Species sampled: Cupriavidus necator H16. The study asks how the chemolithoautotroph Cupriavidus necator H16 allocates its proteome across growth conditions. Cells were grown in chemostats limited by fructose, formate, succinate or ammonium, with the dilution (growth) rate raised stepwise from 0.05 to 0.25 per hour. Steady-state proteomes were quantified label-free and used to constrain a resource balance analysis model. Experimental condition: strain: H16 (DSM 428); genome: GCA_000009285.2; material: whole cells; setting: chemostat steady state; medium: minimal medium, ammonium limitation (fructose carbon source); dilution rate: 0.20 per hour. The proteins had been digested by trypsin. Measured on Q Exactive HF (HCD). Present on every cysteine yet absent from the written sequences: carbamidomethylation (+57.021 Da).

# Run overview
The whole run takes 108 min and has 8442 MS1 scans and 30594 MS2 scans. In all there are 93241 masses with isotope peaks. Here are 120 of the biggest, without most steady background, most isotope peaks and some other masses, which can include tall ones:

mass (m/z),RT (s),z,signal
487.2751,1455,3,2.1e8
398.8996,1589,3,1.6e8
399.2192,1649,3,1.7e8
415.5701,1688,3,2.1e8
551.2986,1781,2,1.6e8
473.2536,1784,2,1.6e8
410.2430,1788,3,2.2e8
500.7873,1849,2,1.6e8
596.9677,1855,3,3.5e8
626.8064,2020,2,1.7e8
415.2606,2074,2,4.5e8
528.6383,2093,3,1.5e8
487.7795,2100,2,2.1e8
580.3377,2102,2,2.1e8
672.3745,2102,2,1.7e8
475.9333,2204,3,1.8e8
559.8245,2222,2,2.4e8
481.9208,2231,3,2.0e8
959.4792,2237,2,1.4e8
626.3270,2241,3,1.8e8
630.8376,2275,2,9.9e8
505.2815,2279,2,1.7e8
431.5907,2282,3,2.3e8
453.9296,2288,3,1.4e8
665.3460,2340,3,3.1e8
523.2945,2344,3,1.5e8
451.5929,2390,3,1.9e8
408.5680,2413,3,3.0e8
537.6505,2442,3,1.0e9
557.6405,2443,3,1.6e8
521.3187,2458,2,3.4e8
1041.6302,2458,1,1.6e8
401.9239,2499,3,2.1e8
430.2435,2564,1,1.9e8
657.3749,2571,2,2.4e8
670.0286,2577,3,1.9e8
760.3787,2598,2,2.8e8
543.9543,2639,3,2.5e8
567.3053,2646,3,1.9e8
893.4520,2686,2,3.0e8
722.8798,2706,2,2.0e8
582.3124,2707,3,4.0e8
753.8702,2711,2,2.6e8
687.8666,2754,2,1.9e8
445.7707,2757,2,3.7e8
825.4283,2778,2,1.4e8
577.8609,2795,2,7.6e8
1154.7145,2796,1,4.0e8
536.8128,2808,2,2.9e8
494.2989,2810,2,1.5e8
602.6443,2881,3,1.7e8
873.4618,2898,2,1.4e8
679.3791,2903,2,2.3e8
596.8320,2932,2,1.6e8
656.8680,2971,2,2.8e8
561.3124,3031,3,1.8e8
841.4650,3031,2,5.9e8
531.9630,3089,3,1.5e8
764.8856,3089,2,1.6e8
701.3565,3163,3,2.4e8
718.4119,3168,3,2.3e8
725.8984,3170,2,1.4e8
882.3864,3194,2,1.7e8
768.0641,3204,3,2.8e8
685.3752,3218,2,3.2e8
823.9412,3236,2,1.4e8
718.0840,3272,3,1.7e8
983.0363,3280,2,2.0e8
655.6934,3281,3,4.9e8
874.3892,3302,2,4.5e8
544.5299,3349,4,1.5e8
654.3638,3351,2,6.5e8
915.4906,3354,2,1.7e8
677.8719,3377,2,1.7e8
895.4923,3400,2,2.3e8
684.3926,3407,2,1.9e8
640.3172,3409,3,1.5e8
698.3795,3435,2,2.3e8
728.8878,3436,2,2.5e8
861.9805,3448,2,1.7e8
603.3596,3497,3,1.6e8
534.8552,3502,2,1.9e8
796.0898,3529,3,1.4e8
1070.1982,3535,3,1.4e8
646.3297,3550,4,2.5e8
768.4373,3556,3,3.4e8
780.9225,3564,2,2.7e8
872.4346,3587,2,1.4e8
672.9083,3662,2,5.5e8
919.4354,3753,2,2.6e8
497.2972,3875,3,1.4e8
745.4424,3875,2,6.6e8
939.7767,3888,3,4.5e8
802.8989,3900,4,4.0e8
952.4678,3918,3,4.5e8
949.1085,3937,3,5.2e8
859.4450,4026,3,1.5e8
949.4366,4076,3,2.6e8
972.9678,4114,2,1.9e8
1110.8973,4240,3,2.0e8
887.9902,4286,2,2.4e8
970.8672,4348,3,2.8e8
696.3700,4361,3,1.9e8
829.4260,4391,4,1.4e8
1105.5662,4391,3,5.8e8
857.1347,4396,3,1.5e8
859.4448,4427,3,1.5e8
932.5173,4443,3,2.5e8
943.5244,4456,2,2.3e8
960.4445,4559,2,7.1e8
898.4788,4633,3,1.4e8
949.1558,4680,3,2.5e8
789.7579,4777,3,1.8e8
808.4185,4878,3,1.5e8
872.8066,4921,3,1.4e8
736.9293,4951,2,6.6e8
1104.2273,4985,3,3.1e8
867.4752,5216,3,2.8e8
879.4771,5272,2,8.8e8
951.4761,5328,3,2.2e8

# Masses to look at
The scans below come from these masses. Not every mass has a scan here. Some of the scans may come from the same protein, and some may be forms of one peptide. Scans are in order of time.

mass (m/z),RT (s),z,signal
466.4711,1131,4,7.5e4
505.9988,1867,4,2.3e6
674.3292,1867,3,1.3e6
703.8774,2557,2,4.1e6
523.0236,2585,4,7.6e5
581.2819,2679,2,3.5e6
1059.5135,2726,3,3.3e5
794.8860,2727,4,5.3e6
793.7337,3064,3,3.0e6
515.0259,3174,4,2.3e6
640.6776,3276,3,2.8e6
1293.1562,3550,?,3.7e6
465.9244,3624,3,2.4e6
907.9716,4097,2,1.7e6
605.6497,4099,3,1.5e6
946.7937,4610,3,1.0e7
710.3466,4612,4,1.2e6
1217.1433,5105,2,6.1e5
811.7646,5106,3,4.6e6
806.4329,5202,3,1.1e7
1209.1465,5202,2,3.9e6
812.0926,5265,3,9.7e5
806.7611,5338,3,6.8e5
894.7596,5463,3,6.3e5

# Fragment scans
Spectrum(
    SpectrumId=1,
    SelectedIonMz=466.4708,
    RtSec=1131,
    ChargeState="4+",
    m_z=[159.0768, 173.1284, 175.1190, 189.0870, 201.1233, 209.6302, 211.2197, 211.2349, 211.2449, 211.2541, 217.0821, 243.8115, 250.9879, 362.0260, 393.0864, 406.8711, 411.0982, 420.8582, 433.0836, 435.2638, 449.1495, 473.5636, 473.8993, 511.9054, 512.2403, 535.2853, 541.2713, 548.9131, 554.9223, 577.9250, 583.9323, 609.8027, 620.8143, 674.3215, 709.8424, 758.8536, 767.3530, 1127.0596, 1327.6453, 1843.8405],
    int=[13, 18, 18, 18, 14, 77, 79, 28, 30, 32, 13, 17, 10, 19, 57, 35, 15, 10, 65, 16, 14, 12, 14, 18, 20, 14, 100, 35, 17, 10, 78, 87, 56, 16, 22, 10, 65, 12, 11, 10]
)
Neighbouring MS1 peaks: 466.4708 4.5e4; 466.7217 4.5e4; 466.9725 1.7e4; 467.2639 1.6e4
Best hit: LSEDAEHGYVAASDSRR
Confidence: secure, 98%
Peaks accounted for:
* 159.0768 = int. AS
* 173.1284 = a2
* 175.1190 = y1
* 189.0870 = int. SE-CO
* 201.1233 = b2
* 209.6302 = y3++
* 217.0821 = int. SE
* 406.8711 = y11+++
* 473.5636 = y13+++
* 473.8993 = y13+++ isotope
* 511.9054 = y14+++
* 512.2403 = y14+++ isotope
* 541.2713 = y10++
* 554.9223 = y15+++
* 583.9323 = y16+++
* 609.8027 = y11++
* 674.3215 = y12++
* 709.8424 = y13++
* 767.3530 = y14++

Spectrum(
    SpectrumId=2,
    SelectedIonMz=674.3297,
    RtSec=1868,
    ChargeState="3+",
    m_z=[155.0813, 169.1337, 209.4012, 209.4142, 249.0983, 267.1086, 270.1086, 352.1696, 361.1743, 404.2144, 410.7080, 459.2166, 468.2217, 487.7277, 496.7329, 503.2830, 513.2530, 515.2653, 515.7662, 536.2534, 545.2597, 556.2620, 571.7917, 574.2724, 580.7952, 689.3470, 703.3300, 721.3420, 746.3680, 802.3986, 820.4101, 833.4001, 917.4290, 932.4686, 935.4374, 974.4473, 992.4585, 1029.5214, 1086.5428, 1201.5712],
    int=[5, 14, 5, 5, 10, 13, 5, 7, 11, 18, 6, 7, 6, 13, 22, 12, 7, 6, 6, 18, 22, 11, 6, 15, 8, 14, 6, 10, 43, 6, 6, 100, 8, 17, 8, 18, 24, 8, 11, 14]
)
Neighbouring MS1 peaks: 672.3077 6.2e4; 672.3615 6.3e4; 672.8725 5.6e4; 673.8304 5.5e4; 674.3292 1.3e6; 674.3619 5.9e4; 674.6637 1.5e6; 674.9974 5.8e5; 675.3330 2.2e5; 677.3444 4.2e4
Best hit: EHGLHFVDGPVSGGEVGAEK
Confidence: secure, 99%
Peaks accounted for:
* 155.0813 = int. GP
* 249.0983 = b2-H2O
* 267.1086 = b2
* 270.1086 = int. DGP
* 352.1696 = b6-H2O++
* 361.1743 = b6++
* 404.2144 = y4
* 410.7080 = b7++
* 459.2166 = b8-H2O++
* 468.2217 = b8++
* 487.7277 = b9-H2O++
* 496.7329 = b9++
* 503.2830 = y5
* 515.2653 = y11++
* 515.7662 = y11++ isotope
* 536.2534 = b10-H2O++
* 545.2597 = b10++
* 556.2620 = b5-H2O
* 574.2724 = b5
* 689.3470 = y7
* 703.3300 = b6-H2O
* 721.3420 = b6
* 746.3680 = y8
* 802.3986 = b7-H2O
* 820.4101 = b7
* 833.4001 = y9
* 917.4290 = b8-H2O
* 932.4686 = y10
* 935.4374 = b8
* 974.4473 = b9-H2O
* 992.4585 = b9
* 1029.5214 = y11
* 1086.5428 = y12
* 1201.5712 = y13

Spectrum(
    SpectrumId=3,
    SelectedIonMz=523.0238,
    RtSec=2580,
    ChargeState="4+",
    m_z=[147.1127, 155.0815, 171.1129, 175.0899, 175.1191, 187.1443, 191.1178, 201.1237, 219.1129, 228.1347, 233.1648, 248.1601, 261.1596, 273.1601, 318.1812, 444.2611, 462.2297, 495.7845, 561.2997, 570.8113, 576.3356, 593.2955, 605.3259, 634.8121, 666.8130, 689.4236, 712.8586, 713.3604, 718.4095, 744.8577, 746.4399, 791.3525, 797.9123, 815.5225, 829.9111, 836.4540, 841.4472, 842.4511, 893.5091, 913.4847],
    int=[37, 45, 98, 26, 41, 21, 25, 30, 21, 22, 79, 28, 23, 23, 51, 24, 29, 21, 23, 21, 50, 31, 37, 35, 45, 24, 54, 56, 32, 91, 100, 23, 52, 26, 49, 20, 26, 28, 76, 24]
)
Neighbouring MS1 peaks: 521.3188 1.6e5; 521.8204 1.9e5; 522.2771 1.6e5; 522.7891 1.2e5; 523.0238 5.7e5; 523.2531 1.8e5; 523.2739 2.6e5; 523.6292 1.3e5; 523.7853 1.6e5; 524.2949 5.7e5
Best hit: VAFLGLGVM[+15.9949]GFHM[+15.9949]AGHLATK
Confidence: probable, 90%
Peaks accounted for:
* 147.1127 = y1
* 171.1129 = b2
* 228.1347 = int. GLG
* 248.1601 = y2
* 318.1812 = b3
* 561.2997 = y11-CH4SO++
* 593.2955 = y11++
* 634.8121 = y12-CH4SO++
* 666.8130 = y12++
* 712.8586 = y14-CH4SO++
* 713.3604 = y14-CH4SO++ isotope
* 744.8577 = y14++
* 797.9123 = y16-CH4SO++
* 829.9111 = y16++

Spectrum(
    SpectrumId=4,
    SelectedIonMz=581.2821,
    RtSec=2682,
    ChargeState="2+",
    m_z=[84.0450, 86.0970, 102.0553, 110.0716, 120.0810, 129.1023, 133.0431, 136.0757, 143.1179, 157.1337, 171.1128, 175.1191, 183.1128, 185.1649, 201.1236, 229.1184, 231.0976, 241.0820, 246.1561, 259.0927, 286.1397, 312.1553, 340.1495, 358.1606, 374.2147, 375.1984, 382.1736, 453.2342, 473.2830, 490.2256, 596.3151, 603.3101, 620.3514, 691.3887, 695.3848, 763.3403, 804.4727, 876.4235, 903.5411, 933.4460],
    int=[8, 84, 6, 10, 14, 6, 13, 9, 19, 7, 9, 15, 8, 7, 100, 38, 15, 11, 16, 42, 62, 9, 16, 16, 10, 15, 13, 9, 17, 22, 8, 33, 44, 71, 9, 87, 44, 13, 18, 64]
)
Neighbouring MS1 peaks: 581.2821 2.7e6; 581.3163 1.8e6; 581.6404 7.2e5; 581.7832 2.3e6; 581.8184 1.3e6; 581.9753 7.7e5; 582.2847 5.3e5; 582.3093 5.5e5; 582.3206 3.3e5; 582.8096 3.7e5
Best hit: DLGLCLDEAR
Confidence: secure, 99%
Peaks accounted for:
* 84.0450 = immonium E-H2O
* 86.0970 = immonium L/I
* 102.0553 = immonium E
* 133.0431 = immonium C(cam)
* 143.1179 = int. LG-CO
* 171.1128 = int. LG
* 175.1191 = y1
* 201.1236 = a2
* 229.1184 = b2
* 246.1561 = y2
* 286.1397 = b3
* 340.1495 = int. LDE-H2O
* 358.1606 = int. LDE
* 375.1984 = y3
* 382.1736 = y6++
* 490.2256 = y4
* 603.3101 = y5
* 763.3403 = y6
* 876.4235 = y7
* 933.4460 = y8

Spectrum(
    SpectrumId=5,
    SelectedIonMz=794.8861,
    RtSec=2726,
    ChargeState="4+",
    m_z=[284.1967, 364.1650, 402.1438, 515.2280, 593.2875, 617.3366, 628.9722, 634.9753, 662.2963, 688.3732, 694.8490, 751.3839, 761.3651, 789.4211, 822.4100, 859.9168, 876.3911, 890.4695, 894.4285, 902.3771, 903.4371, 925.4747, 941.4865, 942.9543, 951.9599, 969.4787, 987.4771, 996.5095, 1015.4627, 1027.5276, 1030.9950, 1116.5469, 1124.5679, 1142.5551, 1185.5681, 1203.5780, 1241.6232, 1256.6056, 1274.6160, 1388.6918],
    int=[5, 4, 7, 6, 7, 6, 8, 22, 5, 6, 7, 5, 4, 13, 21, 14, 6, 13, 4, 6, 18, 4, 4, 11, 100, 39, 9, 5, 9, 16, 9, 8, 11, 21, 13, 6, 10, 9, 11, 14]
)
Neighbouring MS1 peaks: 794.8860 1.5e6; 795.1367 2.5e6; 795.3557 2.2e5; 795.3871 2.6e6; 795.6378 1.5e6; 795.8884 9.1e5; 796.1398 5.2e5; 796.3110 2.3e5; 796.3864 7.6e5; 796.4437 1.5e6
Best hit: AVLTGHDGAFFSAPSGCIFVDHTTASANVAR
Confidence: secure, 99%
Peaks accounted for:
* 284.1967 = b3
* 402.1438 = int. PSGC
* 515.2280 = int. PSGCI
* 593.2875 = b12-H2O++
* 617.3366 = y6
* 634.9753 = y18+++
* 662.2963 = int. PSGCIF
* 688.3732 = y7
* 694.8490 = y13++
* 789.4211 = y8
* 822.4100 = b9
* 859.9168 = y16++
* 890.4695 = y9
* 894.4285 = y17-H2O++
* 903.4371 = y17++
* 941.4865 = a10
* 942.9543 = y18-H2O++
* 951.9599 = y18++
* 969.4787 = b10
* 987.4771 = y19++
* 1027.5276 = y10
* 1030.9950 = y20++
* 1116.5469 = b11
* 1142.5551 = y11
* 1185.5681 = b12-H2O
* 1203.5780 = b12
* 1241.6232 = y12
* 1256.6056 = b13-H2O
* 1274.6160 = b13
* 1388.6918 = y13

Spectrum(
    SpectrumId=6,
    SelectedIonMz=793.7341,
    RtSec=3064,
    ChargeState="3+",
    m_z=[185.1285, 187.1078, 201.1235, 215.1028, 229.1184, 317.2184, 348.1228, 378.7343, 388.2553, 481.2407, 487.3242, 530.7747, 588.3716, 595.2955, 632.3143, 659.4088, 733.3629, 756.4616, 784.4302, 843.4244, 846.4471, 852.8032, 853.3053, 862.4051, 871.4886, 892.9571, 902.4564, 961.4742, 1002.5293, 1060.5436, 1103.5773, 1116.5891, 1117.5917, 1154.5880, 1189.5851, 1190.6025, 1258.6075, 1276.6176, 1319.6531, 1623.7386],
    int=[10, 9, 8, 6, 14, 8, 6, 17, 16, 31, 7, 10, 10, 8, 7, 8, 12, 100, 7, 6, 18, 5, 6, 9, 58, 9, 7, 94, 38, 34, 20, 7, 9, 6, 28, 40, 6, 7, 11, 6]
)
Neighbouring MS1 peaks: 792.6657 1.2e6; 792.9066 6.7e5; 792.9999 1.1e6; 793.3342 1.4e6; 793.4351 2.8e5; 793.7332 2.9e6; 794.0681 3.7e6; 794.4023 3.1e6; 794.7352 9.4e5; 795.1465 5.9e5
Best hit: VNRDFTLDVESTMDPATVAGLK
Confidence: secure, 99%
Peaks accounted for:
* 187.1078 = int. DV-CO
* 201.1235 = int. TV
* 215.1028 = int. DV
* 229.1184 = int. LD
* 317.2184 = y3
* 348.1228 = int. TMD
* 378.7343 = y8++
* 388.2553 = y4
* 481.2407 = b8++
* 487.3242 = y5
* 530.7747 = b9++
* 588.3716 = y6
* 595.2955 = b10++
* 632.3143 = b5
* 659.4088 = y7
* 733.3629 = b6
* 756.4616 = y8
* 846.4471 = b7
* 871.4886 = y9
* 961.4742 = b8
* 1002.5293 = y10
* 1060.5436 = b9
* 1103.5773 = y11
* 1189.5851 = b10
* 1190.6025 = y12
* 1258.6075 = b11-H2O
* 1276.6176 = b11
* 1319.6531 = y13
* 1623.7386 = b14

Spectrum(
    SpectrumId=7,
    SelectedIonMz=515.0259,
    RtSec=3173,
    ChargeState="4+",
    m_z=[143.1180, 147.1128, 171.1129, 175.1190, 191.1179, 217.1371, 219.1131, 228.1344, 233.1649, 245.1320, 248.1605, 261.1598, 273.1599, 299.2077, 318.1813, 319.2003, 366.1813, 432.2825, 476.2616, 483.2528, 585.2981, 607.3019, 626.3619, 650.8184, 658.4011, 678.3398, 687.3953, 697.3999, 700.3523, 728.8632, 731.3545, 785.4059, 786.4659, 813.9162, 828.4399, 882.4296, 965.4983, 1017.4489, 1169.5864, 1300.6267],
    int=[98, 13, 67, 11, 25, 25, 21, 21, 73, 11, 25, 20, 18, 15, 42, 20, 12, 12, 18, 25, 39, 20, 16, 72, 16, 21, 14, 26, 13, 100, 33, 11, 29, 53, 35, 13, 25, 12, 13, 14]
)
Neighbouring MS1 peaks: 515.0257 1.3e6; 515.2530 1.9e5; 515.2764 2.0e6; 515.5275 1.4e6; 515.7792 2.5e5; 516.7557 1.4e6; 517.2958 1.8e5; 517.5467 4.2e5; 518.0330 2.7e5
Relative to scan 3, the neutral mass is about 31.99 Da lighter. Shared peaks include scan 3's b2, b3, y1 and y2. Moved by the same mass, divided by the ion's charge: that scan's y12++ to 650.8184, y14++ to 728.8632, y16++ to 813.9162.
Best hit: VAFLGLGVMGFHMAGHLATK
Confidence: secure, 99%
Peaks accounted for:
* 143.1180 = a2
* 147.1128 = y1
* 171.1129 = b2
* 191.1179 = int. AF-CO
* 219.1131 = int. AF
* 228.1344 = int. GLG
* 233.1649 = int. FL-CO
* 248.1605 = y2
* 261.1598 = int. FL
* 318.1813 = b3
* 319.2003 = y3
* 432.2825 = y4
* 483.2528 = y9++
* 585.2981 = y11++
* 626.3619 = y6
* 650.8184 = y12++
* 697.3999 = y7
* 700.3523 = y13++
* 728.8632 = y14++
* 785.4059 = y15++
* 813.9162 = y16++
* 828.4399 = y8
* 965.4983 = y9
* 1169.5864 = y11
* 1300.6267 = y12

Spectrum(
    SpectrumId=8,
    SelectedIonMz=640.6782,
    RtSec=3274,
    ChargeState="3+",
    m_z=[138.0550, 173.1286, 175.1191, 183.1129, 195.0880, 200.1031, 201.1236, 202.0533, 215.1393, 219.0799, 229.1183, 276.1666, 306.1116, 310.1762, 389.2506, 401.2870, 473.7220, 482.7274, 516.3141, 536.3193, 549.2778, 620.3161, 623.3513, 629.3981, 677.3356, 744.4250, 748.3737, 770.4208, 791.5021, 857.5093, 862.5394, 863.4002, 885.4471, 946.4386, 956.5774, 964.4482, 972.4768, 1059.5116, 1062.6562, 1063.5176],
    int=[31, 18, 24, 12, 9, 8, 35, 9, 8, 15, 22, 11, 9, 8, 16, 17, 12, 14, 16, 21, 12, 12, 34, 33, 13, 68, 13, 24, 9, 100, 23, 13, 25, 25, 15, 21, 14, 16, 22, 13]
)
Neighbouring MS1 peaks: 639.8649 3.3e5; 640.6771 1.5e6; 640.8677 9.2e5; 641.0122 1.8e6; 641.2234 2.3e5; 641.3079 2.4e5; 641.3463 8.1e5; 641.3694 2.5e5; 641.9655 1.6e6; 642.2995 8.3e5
Best hit: GHGPSIAGADTVLDLDLLR
Confidence: secure, 99%
Peaks accounted for:
* 173.1286 = int. SI-CO
* 175.1191 = y1
* 183.1129 = int. SI-H2O
* 195.0880 = b2
* 200.1031 = int. AGA
* 201.1236 = int. SI
* 229.1183 = int. LD
* 401.2870 = y3
* 473.7220 = b11-H2O++
* 482.7274 = b11++
* 516.3141 = y4
* 549.2778 = b6
* 620.3161 = b7
* 629.3981 = y5
* 677.3356 = b8
* 744.4250 = y6
* 748.3737 = b9
* 857.5093 = y7
* 863.4002 = b10
* 946.4386 = b11-H2O
* 956.5774 = y8
* 964.4482 = b11
* 1063.5176 = b12

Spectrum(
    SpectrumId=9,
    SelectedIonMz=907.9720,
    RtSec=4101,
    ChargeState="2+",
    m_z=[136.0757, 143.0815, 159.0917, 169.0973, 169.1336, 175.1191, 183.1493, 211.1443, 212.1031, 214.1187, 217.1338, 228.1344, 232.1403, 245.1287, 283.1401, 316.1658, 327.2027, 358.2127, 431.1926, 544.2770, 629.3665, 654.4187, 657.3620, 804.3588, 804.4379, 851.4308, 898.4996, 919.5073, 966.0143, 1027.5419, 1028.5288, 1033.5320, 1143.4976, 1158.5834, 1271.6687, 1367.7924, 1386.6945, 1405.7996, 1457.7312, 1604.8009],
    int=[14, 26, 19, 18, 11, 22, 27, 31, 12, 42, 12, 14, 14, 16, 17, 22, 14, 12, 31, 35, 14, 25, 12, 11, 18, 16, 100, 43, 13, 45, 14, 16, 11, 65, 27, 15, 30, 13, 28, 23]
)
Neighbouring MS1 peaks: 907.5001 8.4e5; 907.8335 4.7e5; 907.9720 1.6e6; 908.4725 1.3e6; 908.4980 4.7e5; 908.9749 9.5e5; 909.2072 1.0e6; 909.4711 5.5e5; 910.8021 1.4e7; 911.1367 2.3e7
Best hit: LPFADLMEPAIEIAER
Confidence: secure, 99%
Peaks accounted for:
* 169.0973 = int. PA
* 175.1191 = y1
* 183.1493 = a2
* 211.1443 = b2
* 217.1338 = int. PF-CO
* 245.1287 = int. PF
* 316.1658 = int. PFA
* 358.2127 = b3
* 431.1926 = int. PFAD
* 544.2770 = b5
* 629.3665 = a6
* 657.3620 = b6
* 851.4308 = y15++
* 898.4996 = y8
* 1027.5419 = y9
* 1158.5834 = y10
* 1271.6687 = y11
* 1386.6945 = y12
* 1457.7312 = y13
* 1604.8009 = y14

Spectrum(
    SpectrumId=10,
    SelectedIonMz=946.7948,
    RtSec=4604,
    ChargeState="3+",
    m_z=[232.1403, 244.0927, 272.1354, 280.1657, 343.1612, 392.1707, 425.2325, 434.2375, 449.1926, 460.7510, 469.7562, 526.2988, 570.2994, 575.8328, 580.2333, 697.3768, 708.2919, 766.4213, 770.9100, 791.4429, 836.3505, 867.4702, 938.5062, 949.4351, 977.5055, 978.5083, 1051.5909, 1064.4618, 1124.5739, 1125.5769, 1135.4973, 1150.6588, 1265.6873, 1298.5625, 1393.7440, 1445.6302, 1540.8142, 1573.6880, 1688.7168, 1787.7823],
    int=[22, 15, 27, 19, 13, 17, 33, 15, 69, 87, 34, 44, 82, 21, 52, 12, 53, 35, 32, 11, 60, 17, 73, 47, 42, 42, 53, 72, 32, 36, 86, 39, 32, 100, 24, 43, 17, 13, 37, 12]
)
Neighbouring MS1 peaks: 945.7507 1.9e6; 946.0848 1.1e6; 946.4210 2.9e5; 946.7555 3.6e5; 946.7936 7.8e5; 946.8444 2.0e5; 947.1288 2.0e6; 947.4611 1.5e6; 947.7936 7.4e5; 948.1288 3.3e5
Best hit: RN[+0.9840]GAGLPVTALVDQFYADLQQMGCGR
Confidence: probable, 95%
Peaks accounted for:
* 232.1403 = y2
* 244.0927 = int. DQ
* 272.1354 = b2
* 343.1612 = int. VDQ
* 392.1707 = y3
* 425.2325 = b9-H2O++
* 434.2375 = b9++
* 449.1926 = y4
* 460.7510 = b10-H2O++
* 469.7562 = b10++
* 526.2988 = b11++
* 570.2994 = b6
* 575.8328 = b12++
* 580.2333 = y5
* 697.3768 = b14++
* 708.2919 = y6
* 766.4213 = b8
* 770.9100 = b15++
* 836.3505 = y7
* 867.4702 = b9
* 938.5062 = b10
* 949.4351 = y8
* 1051.5909 = b11
* 1064.4618 = y9
* 1135.4973 = y10
* 1150.6588 = b12
* 1265.6873 = b13
* 1298.5625 = y11
* 1393.7440 = b14
* 1445.6302 = y12
* 1540.8142 = b15
* 1573.6880 = y13
* 1688.7168 = y14
* 1787.7823 = y15

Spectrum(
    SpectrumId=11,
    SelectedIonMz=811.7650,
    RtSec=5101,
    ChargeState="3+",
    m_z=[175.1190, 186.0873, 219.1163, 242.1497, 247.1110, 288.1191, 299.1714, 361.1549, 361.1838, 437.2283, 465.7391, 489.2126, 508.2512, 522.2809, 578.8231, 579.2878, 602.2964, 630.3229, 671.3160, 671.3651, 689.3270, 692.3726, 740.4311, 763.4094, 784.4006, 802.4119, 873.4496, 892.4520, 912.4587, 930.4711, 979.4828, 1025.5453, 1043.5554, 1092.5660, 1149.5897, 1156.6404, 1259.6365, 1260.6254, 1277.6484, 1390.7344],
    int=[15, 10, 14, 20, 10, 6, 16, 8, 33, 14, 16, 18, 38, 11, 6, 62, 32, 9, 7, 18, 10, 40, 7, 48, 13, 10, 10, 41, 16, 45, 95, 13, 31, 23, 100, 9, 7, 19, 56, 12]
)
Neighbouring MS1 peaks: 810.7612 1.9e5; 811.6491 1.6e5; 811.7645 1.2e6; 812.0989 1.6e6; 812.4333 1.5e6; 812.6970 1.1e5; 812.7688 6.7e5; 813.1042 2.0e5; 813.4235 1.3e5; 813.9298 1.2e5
Best hit: M[+15.9949]VNQISIAGLIQGLSEAIAFGER
Confidence: secure, 99%
Peaks accounted for:
* 175.1190 = y1
* 186.0873 = int. QG
* 219.1163 = a2
* 242.1497 = int. QI
* 247.1110 = b2
* 288.1191 = int. SEA
* 299.1714 = int. IQG
* 361.1549 = b3
* 361.1838 = y3
* 489.2126 = b4
* 508.2512 = y4
* 579.2878 = y5
* 602.2964 = b5
* 630.3229 = y12-H2O++
* 671.3160 = b6-H2O
* 689.3270 = b6
* 692.3726 = y6
* 763.4094 = y7
* 784.4006 = b7-H2O
* 802.4119 = b7
* 873.4496 = b8
* 892.4520 = y8
* 912.4587 = b9-H2O
* 930.4711 = b9
* 979.4828 = y9
* 1025.5453 = b10-H2O
* 1043.5554 = b10
* 1092.5660 = y10
* 1149.5897 = y11
* 1156.6404 = b11
* 1259.6365 = y12-H2O
* 1260.6254 = y12-NH3
* 1277.6484 = y12
* 1390.7344 = y13

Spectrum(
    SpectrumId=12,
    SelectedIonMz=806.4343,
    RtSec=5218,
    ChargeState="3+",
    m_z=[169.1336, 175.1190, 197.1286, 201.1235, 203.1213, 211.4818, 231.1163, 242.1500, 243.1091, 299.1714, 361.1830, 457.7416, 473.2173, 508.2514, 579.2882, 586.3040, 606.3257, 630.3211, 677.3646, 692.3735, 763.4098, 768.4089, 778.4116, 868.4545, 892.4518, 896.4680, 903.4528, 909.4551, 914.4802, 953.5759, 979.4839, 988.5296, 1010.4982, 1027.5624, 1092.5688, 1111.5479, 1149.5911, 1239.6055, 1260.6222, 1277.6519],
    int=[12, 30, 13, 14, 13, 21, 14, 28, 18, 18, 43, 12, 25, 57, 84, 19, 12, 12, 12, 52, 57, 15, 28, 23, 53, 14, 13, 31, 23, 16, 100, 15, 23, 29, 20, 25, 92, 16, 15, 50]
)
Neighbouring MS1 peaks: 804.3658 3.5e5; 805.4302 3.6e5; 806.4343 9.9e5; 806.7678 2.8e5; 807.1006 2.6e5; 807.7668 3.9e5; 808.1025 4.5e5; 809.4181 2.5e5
Relative to scan 11, this peptide measures about 15.99 Da lighter. Shared peaks include scan 11's y5, y6, y7, y8, y9, y10, y11 and y12. Shifted by that mass: scan 11's b2 to 231.1163, b4 to 473.2173, b5 to 586.3040, b9 to 914.4802, b10 to 1027.5624.
Best hit: MVNQISIAGLIQGLSEAIAFGER
Confidence: secure, 99%
Peaks accounted for:
* 175.1190 = y1
* 201.1235 = int. IS
* 203.1213 = a2
* 231.1163 = b2
* 242.1500 = int. QI
* 243.1091 = int. NQ
* 299.1714 = int. IQG
* 361.1830 = y3
* 473.2173 = b4
* 508.2514 = y4
* 579.2882 = y5
* 586.3040 = b5
* 630.3211 = y12-H2O++
* 692.3735 = y6
* 763.4098 = y7
* 768.4089 = b7-H2O
* 892.4518 = y8
* 896.4680 = b9-H2O
* 914.4802 = b9
* 979.4839 = y9
* 1027.5624 = b10
* 1092.5688 = y10
* 1149.5911 = y11
* 1260.6222 = y12-NH3
* 1277.6519 = y12

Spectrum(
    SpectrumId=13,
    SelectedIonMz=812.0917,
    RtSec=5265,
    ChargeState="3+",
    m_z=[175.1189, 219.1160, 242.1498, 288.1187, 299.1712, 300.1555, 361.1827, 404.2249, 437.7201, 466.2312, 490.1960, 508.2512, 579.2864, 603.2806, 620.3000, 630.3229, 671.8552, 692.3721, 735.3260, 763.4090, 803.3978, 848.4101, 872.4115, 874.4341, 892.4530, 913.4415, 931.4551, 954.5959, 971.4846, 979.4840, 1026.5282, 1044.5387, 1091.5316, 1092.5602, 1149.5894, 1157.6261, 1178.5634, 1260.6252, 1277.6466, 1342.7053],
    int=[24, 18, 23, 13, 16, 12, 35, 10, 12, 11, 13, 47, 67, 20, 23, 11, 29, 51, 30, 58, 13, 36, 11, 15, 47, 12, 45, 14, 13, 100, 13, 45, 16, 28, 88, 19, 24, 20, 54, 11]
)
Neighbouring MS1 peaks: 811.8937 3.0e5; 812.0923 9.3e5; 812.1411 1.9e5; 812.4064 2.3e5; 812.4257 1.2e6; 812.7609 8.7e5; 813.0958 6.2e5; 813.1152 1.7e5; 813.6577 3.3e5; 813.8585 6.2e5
Compared with scan 11, this peptide measures about 0.98 Da heavier. The peaks in common include that scan's y5, y6, y7, y8, y9, y10, y11 and y12. Shifted by that mass: scan 11's b4 to 490.1960, b5 to 603.2806, b7 to 803.3978, b8 to 874.4341, b9 to 931.4551.
Best hit: M[+15.9949]VN[+0.9840]QISIAGLIQGLSEAIAFGER
Confidence: probable, 90%
Other candidates: M[+15.9949]VNQ[+0.9840]ISIAGLIQGLSEAIAFGER (outside chance, 5%)
Peaks accounted for (first sequence):
* 175.1189 = y1
* 219.1160 = a2
* 242.1498 = int. QI
* 288.1187 = int. SEA
* 299.1712 = int. IQG
* 361.1827 = y3
* 437.7201 = y8-H2O++
* 490.1960 = b4
* 508.2512 = y4
* 579.2864 = y5
* 603.2806 = b5
* 630.3229 = y12-H2O++
* 692.3721 = y6
* 763.4090 = y7
* 803.3978 = b7
* 874.4341 = b8
* 892.4530 = y8
* 913.4415 = b9-H2O
* 931.4551 = b9
* 979.4840 = y9
* 1026.5282 = b10-H2O
* 1044.5387 = b10
* 1092.5602 = y10
* 1149.5894 = y11
* 1157.6261 = b11
* 1260.6252 = y12-NH3
* 1277.6466 = y12
* 1342.7053 = b13

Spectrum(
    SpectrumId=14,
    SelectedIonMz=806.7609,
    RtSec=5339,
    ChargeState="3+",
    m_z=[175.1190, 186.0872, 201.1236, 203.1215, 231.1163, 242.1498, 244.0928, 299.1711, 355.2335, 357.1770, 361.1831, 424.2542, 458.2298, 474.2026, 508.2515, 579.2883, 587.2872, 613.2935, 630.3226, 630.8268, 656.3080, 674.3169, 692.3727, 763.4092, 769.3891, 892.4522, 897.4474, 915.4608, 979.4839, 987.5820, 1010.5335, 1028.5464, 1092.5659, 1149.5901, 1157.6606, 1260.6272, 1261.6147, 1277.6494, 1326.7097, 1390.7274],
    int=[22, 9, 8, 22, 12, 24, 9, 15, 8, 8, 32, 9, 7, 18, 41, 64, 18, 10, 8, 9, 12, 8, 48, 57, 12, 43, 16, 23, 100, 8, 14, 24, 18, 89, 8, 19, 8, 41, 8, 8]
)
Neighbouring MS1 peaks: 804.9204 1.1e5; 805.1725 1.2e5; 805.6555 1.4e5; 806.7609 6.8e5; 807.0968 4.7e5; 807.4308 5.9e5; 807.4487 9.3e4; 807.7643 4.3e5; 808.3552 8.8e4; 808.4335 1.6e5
Against scan 12, this peptide measures about 0.98 Da heavier. The peaks in common include scan 12's y5, y6, y7, y8, y9, y10, y11 and y12. Shifted by that mass: scan 12's b4 to 474.2026, b5 to 587.2872, b9 to 915.4608, b10 to 1028.5464.
Best hit: MVN[+0.9840]QISIAGLIQGLSEAIAFGER
Confidence: probable, 90%
Other candidates: MVNQ[+0.9840]ISIAGLIQGLSEAIAFGER (outside chance, 5%)
Peaks accounted for (first sequence):
* 175.1190 = y1
* 186.0872 = int. QG
* 201.1236 = int. IS
* 203.1215 = a2
* 231.1163 = b2
* 242.1498 = int. QI
* 244.0928 = int. N[+0.9840]Q
* 299.1711 = int. IQG
* 355.2335 = int. LIQ
* 357.1770 = int. N[+0.9840]QI
* 361.1831 = y3
* 474.2026 = b4
* 508.2515 = y4
* 579.2883 = y5
* 587.2872 = b5
* 630.3226 = y12-H2O++
* 630.8268 = y12-H2O++ isotope
* 656.3080 = b6-H2O
* 674.3169 = b6
* 692.3727 = y6
* 763.4092 = y7
* 769.3891 = b7-H2O
* 892.4522 = y8
* 897.4474 = b9-H2O
* 915.4608 = b9
* 979.4839 = y9
* 1010.5335 = b10-H2O
* 1028.5464 = b10
* 1092.5659 = y10
* 1149.5901 = y11
* 1260.6272 = y12-NH3
* 1277.6494 = y12
* 1326.7097 = b13
* 1390.7274 = y13

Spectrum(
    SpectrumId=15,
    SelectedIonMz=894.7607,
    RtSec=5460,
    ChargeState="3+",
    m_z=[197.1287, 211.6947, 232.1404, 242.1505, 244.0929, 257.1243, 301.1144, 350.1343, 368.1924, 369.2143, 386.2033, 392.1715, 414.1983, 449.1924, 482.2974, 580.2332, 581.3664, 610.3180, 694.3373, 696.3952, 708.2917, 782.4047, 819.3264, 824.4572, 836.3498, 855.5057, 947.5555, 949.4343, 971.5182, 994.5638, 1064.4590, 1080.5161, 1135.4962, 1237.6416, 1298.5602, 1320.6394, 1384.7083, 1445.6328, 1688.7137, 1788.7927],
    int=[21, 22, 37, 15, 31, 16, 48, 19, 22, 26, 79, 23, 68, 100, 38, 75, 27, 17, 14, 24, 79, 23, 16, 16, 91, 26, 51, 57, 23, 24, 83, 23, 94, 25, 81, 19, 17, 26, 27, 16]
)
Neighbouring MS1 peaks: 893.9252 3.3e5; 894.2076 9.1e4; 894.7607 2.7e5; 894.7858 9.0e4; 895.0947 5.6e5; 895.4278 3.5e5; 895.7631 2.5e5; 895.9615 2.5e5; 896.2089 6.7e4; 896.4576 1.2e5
Relative to scan 10, this peptide measures about 156.10 Da lighter. The peaks in common include that scan's y6, y7, y8, y9, y10, y11, y12 and y14. Shifted by that mass: that scan's b6 to 414.1983 (b5 here), b8 to 610.3180 (b7 here), b10 to 782.4047 (b9 here), b12 to 994.5638 (b11 here), b14 to 1237.6416 (b13 here).
Best hit: N[+0.9840]GAGLPVTALVDQFYADLQQMGCGR
Confidence: probable, 95%
Peaks accounted for:
* 197.1287 = int. PV
* 232.1404 = y2
* 242.1505 = int. LQ
* 244.0929 = b3
* 257.1243 = int. QQ
* 301.1144 = b4
* 350.1343 = int. YAD
* 369.2143 = int. PVTA
* 386.2033 = a5
* 392.1715 = y3
* 414.1983 = b5
* 449.1924 = y4
* 482.2974 = int. PVTAL
* 580.2332 = y5
* 581.3664 = int. PVTALV
* 610.3180 = b7
* 694.3373 = b8-NH3
* 708.2917 = y6
* 782.4047 = b9
* 819.3264 = y7-NH3
* 836.3498 = y7
* 949.4343 = y8
* 994.5638 = b11
* 1064.4590 = y9
* 1135.4962 = y10
* 1237.6416 = b13
* 1298.5602 = y11
* 1384.7083 = b14
* 1445.6328 = y12
* 1688.7137 = y14

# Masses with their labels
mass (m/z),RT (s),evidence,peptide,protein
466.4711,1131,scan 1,LSEDAEHGYVAASDSRR,ggt2b
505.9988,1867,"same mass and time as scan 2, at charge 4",EHGLHFVDGPVSGGEVGAEK,3-Hydroxyisobutyrate dehydrogenase (Q0K0N2)
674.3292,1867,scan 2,EHGLHFVDGPVSGGEVGAEK,3-Hydroxyisobutyrate dehydrogenase (Q0K0N2)
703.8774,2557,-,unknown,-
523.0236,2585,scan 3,VAFLGLGVM[+15.9949]GFHM[+15.9949]AGHLATK,3-Hydroxyisobutyrate dehydrogenase (Q0K0N2)
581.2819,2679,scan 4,DLGLCLDEAR,3-Hydroxyisobutyrate dehydrogenase (Q0K0N2)
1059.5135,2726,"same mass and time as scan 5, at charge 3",AVLTGHDGAFFSAPSGCIFVDHTTASANVAR,3-Hydroxyisobutyrate dehydrogenase (Q0K0N2)
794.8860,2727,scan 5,AVLTGHDGAFFSAPSGCIFVDHTTASANVAR,3-Hydroxyisobutyrate dehydrogenase (Q0K0N2)
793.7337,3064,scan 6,VNRDFTLDVESTMDPATVAGLK,ggt2b
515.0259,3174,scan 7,VAFLGLGVMGFHMAGHLATK,3-Hydroxyisobutyrate dehydrogenase (Q0K0N2)
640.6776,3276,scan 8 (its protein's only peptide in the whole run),GHGPSIAGADTVLDLDLLR,DUF1653 domain-containing protein (Q0KDK8) (rests on one peptide)
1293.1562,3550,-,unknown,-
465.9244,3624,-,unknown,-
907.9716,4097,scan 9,LPFADLMEPAIEIAER,ggt2b
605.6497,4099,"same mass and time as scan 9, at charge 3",LPFADLMEPAIEIAER,ggt2b
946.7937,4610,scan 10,RN[+0.9840]GAGLPVTALVDQFYADLQQMGCGR,3-Hydroxyisobutyrate dehydrogenase (Q0K0N2)
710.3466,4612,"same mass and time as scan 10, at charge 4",RN[+0.9840]GAGLPVTALVDQFYADLQQMGCGR,3-Hydroxyisobutyrate dehydrogenase (Q0K0N2)
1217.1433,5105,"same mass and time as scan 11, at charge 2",M[+15.9949]VNQISIAGLIQGLSEAIAFGER,3-Hydroxyisobutyrate dehydrogenase (Q0K0N2)
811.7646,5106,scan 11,M[+15.9949]VNQISIAGLIQGLSEAIAFGER,3-Hydroxyisobutyrate dehydrogenase (Q0K0N2)
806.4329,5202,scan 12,MVNQISIAGLIQGLSEAIAFGER,3-Hydroxyisobutyrate dehydrogenase (Q0K0N2)
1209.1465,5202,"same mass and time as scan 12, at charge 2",MVNQISIAGLIQGLSEAIAFGER,3-Hydroxyisobutyrate dehydrogenase (Q0K0N2)
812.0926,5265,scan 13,M[+15.9949]VN[+0.9840]QISIAGLIQGLSEAIAFGER (site uncertain),3-Hydroxyisobutyrate dehydrogenase (Q0K0N2)
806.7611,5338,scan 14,MVN[+0.9840]QISIAGLIQGLSEAIAFGER (site uncertain),3-Hydroxyisobutyrate dehydrogenase (Q0K0N2)
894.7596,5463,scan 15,N[+0.9840]GAGLPVTALVDQFYADLQQMGCGR,3-Hydroxyisobutyrate dehydrogenase (Q0K0N2)

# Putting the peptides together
- Scans 1, 6 and 9: 3 peptides of Glutathione hydrolase proenzyme (ggt2b, Q0K812). These scans cover residues 138-153, 472-493 and 518-534 of its 541 residues.
- Scans 2, 3, 4, 5, 7, 10, 11, 12, 13, 14 and 15: 7 peptides of 3-Hydroxyisobutyrate dehydrogenase (H16_B1657, Q0K0N2). These scans cover residues 3-22, 73-103, 111-130, 172-194 and 240-275 of its 292 residues.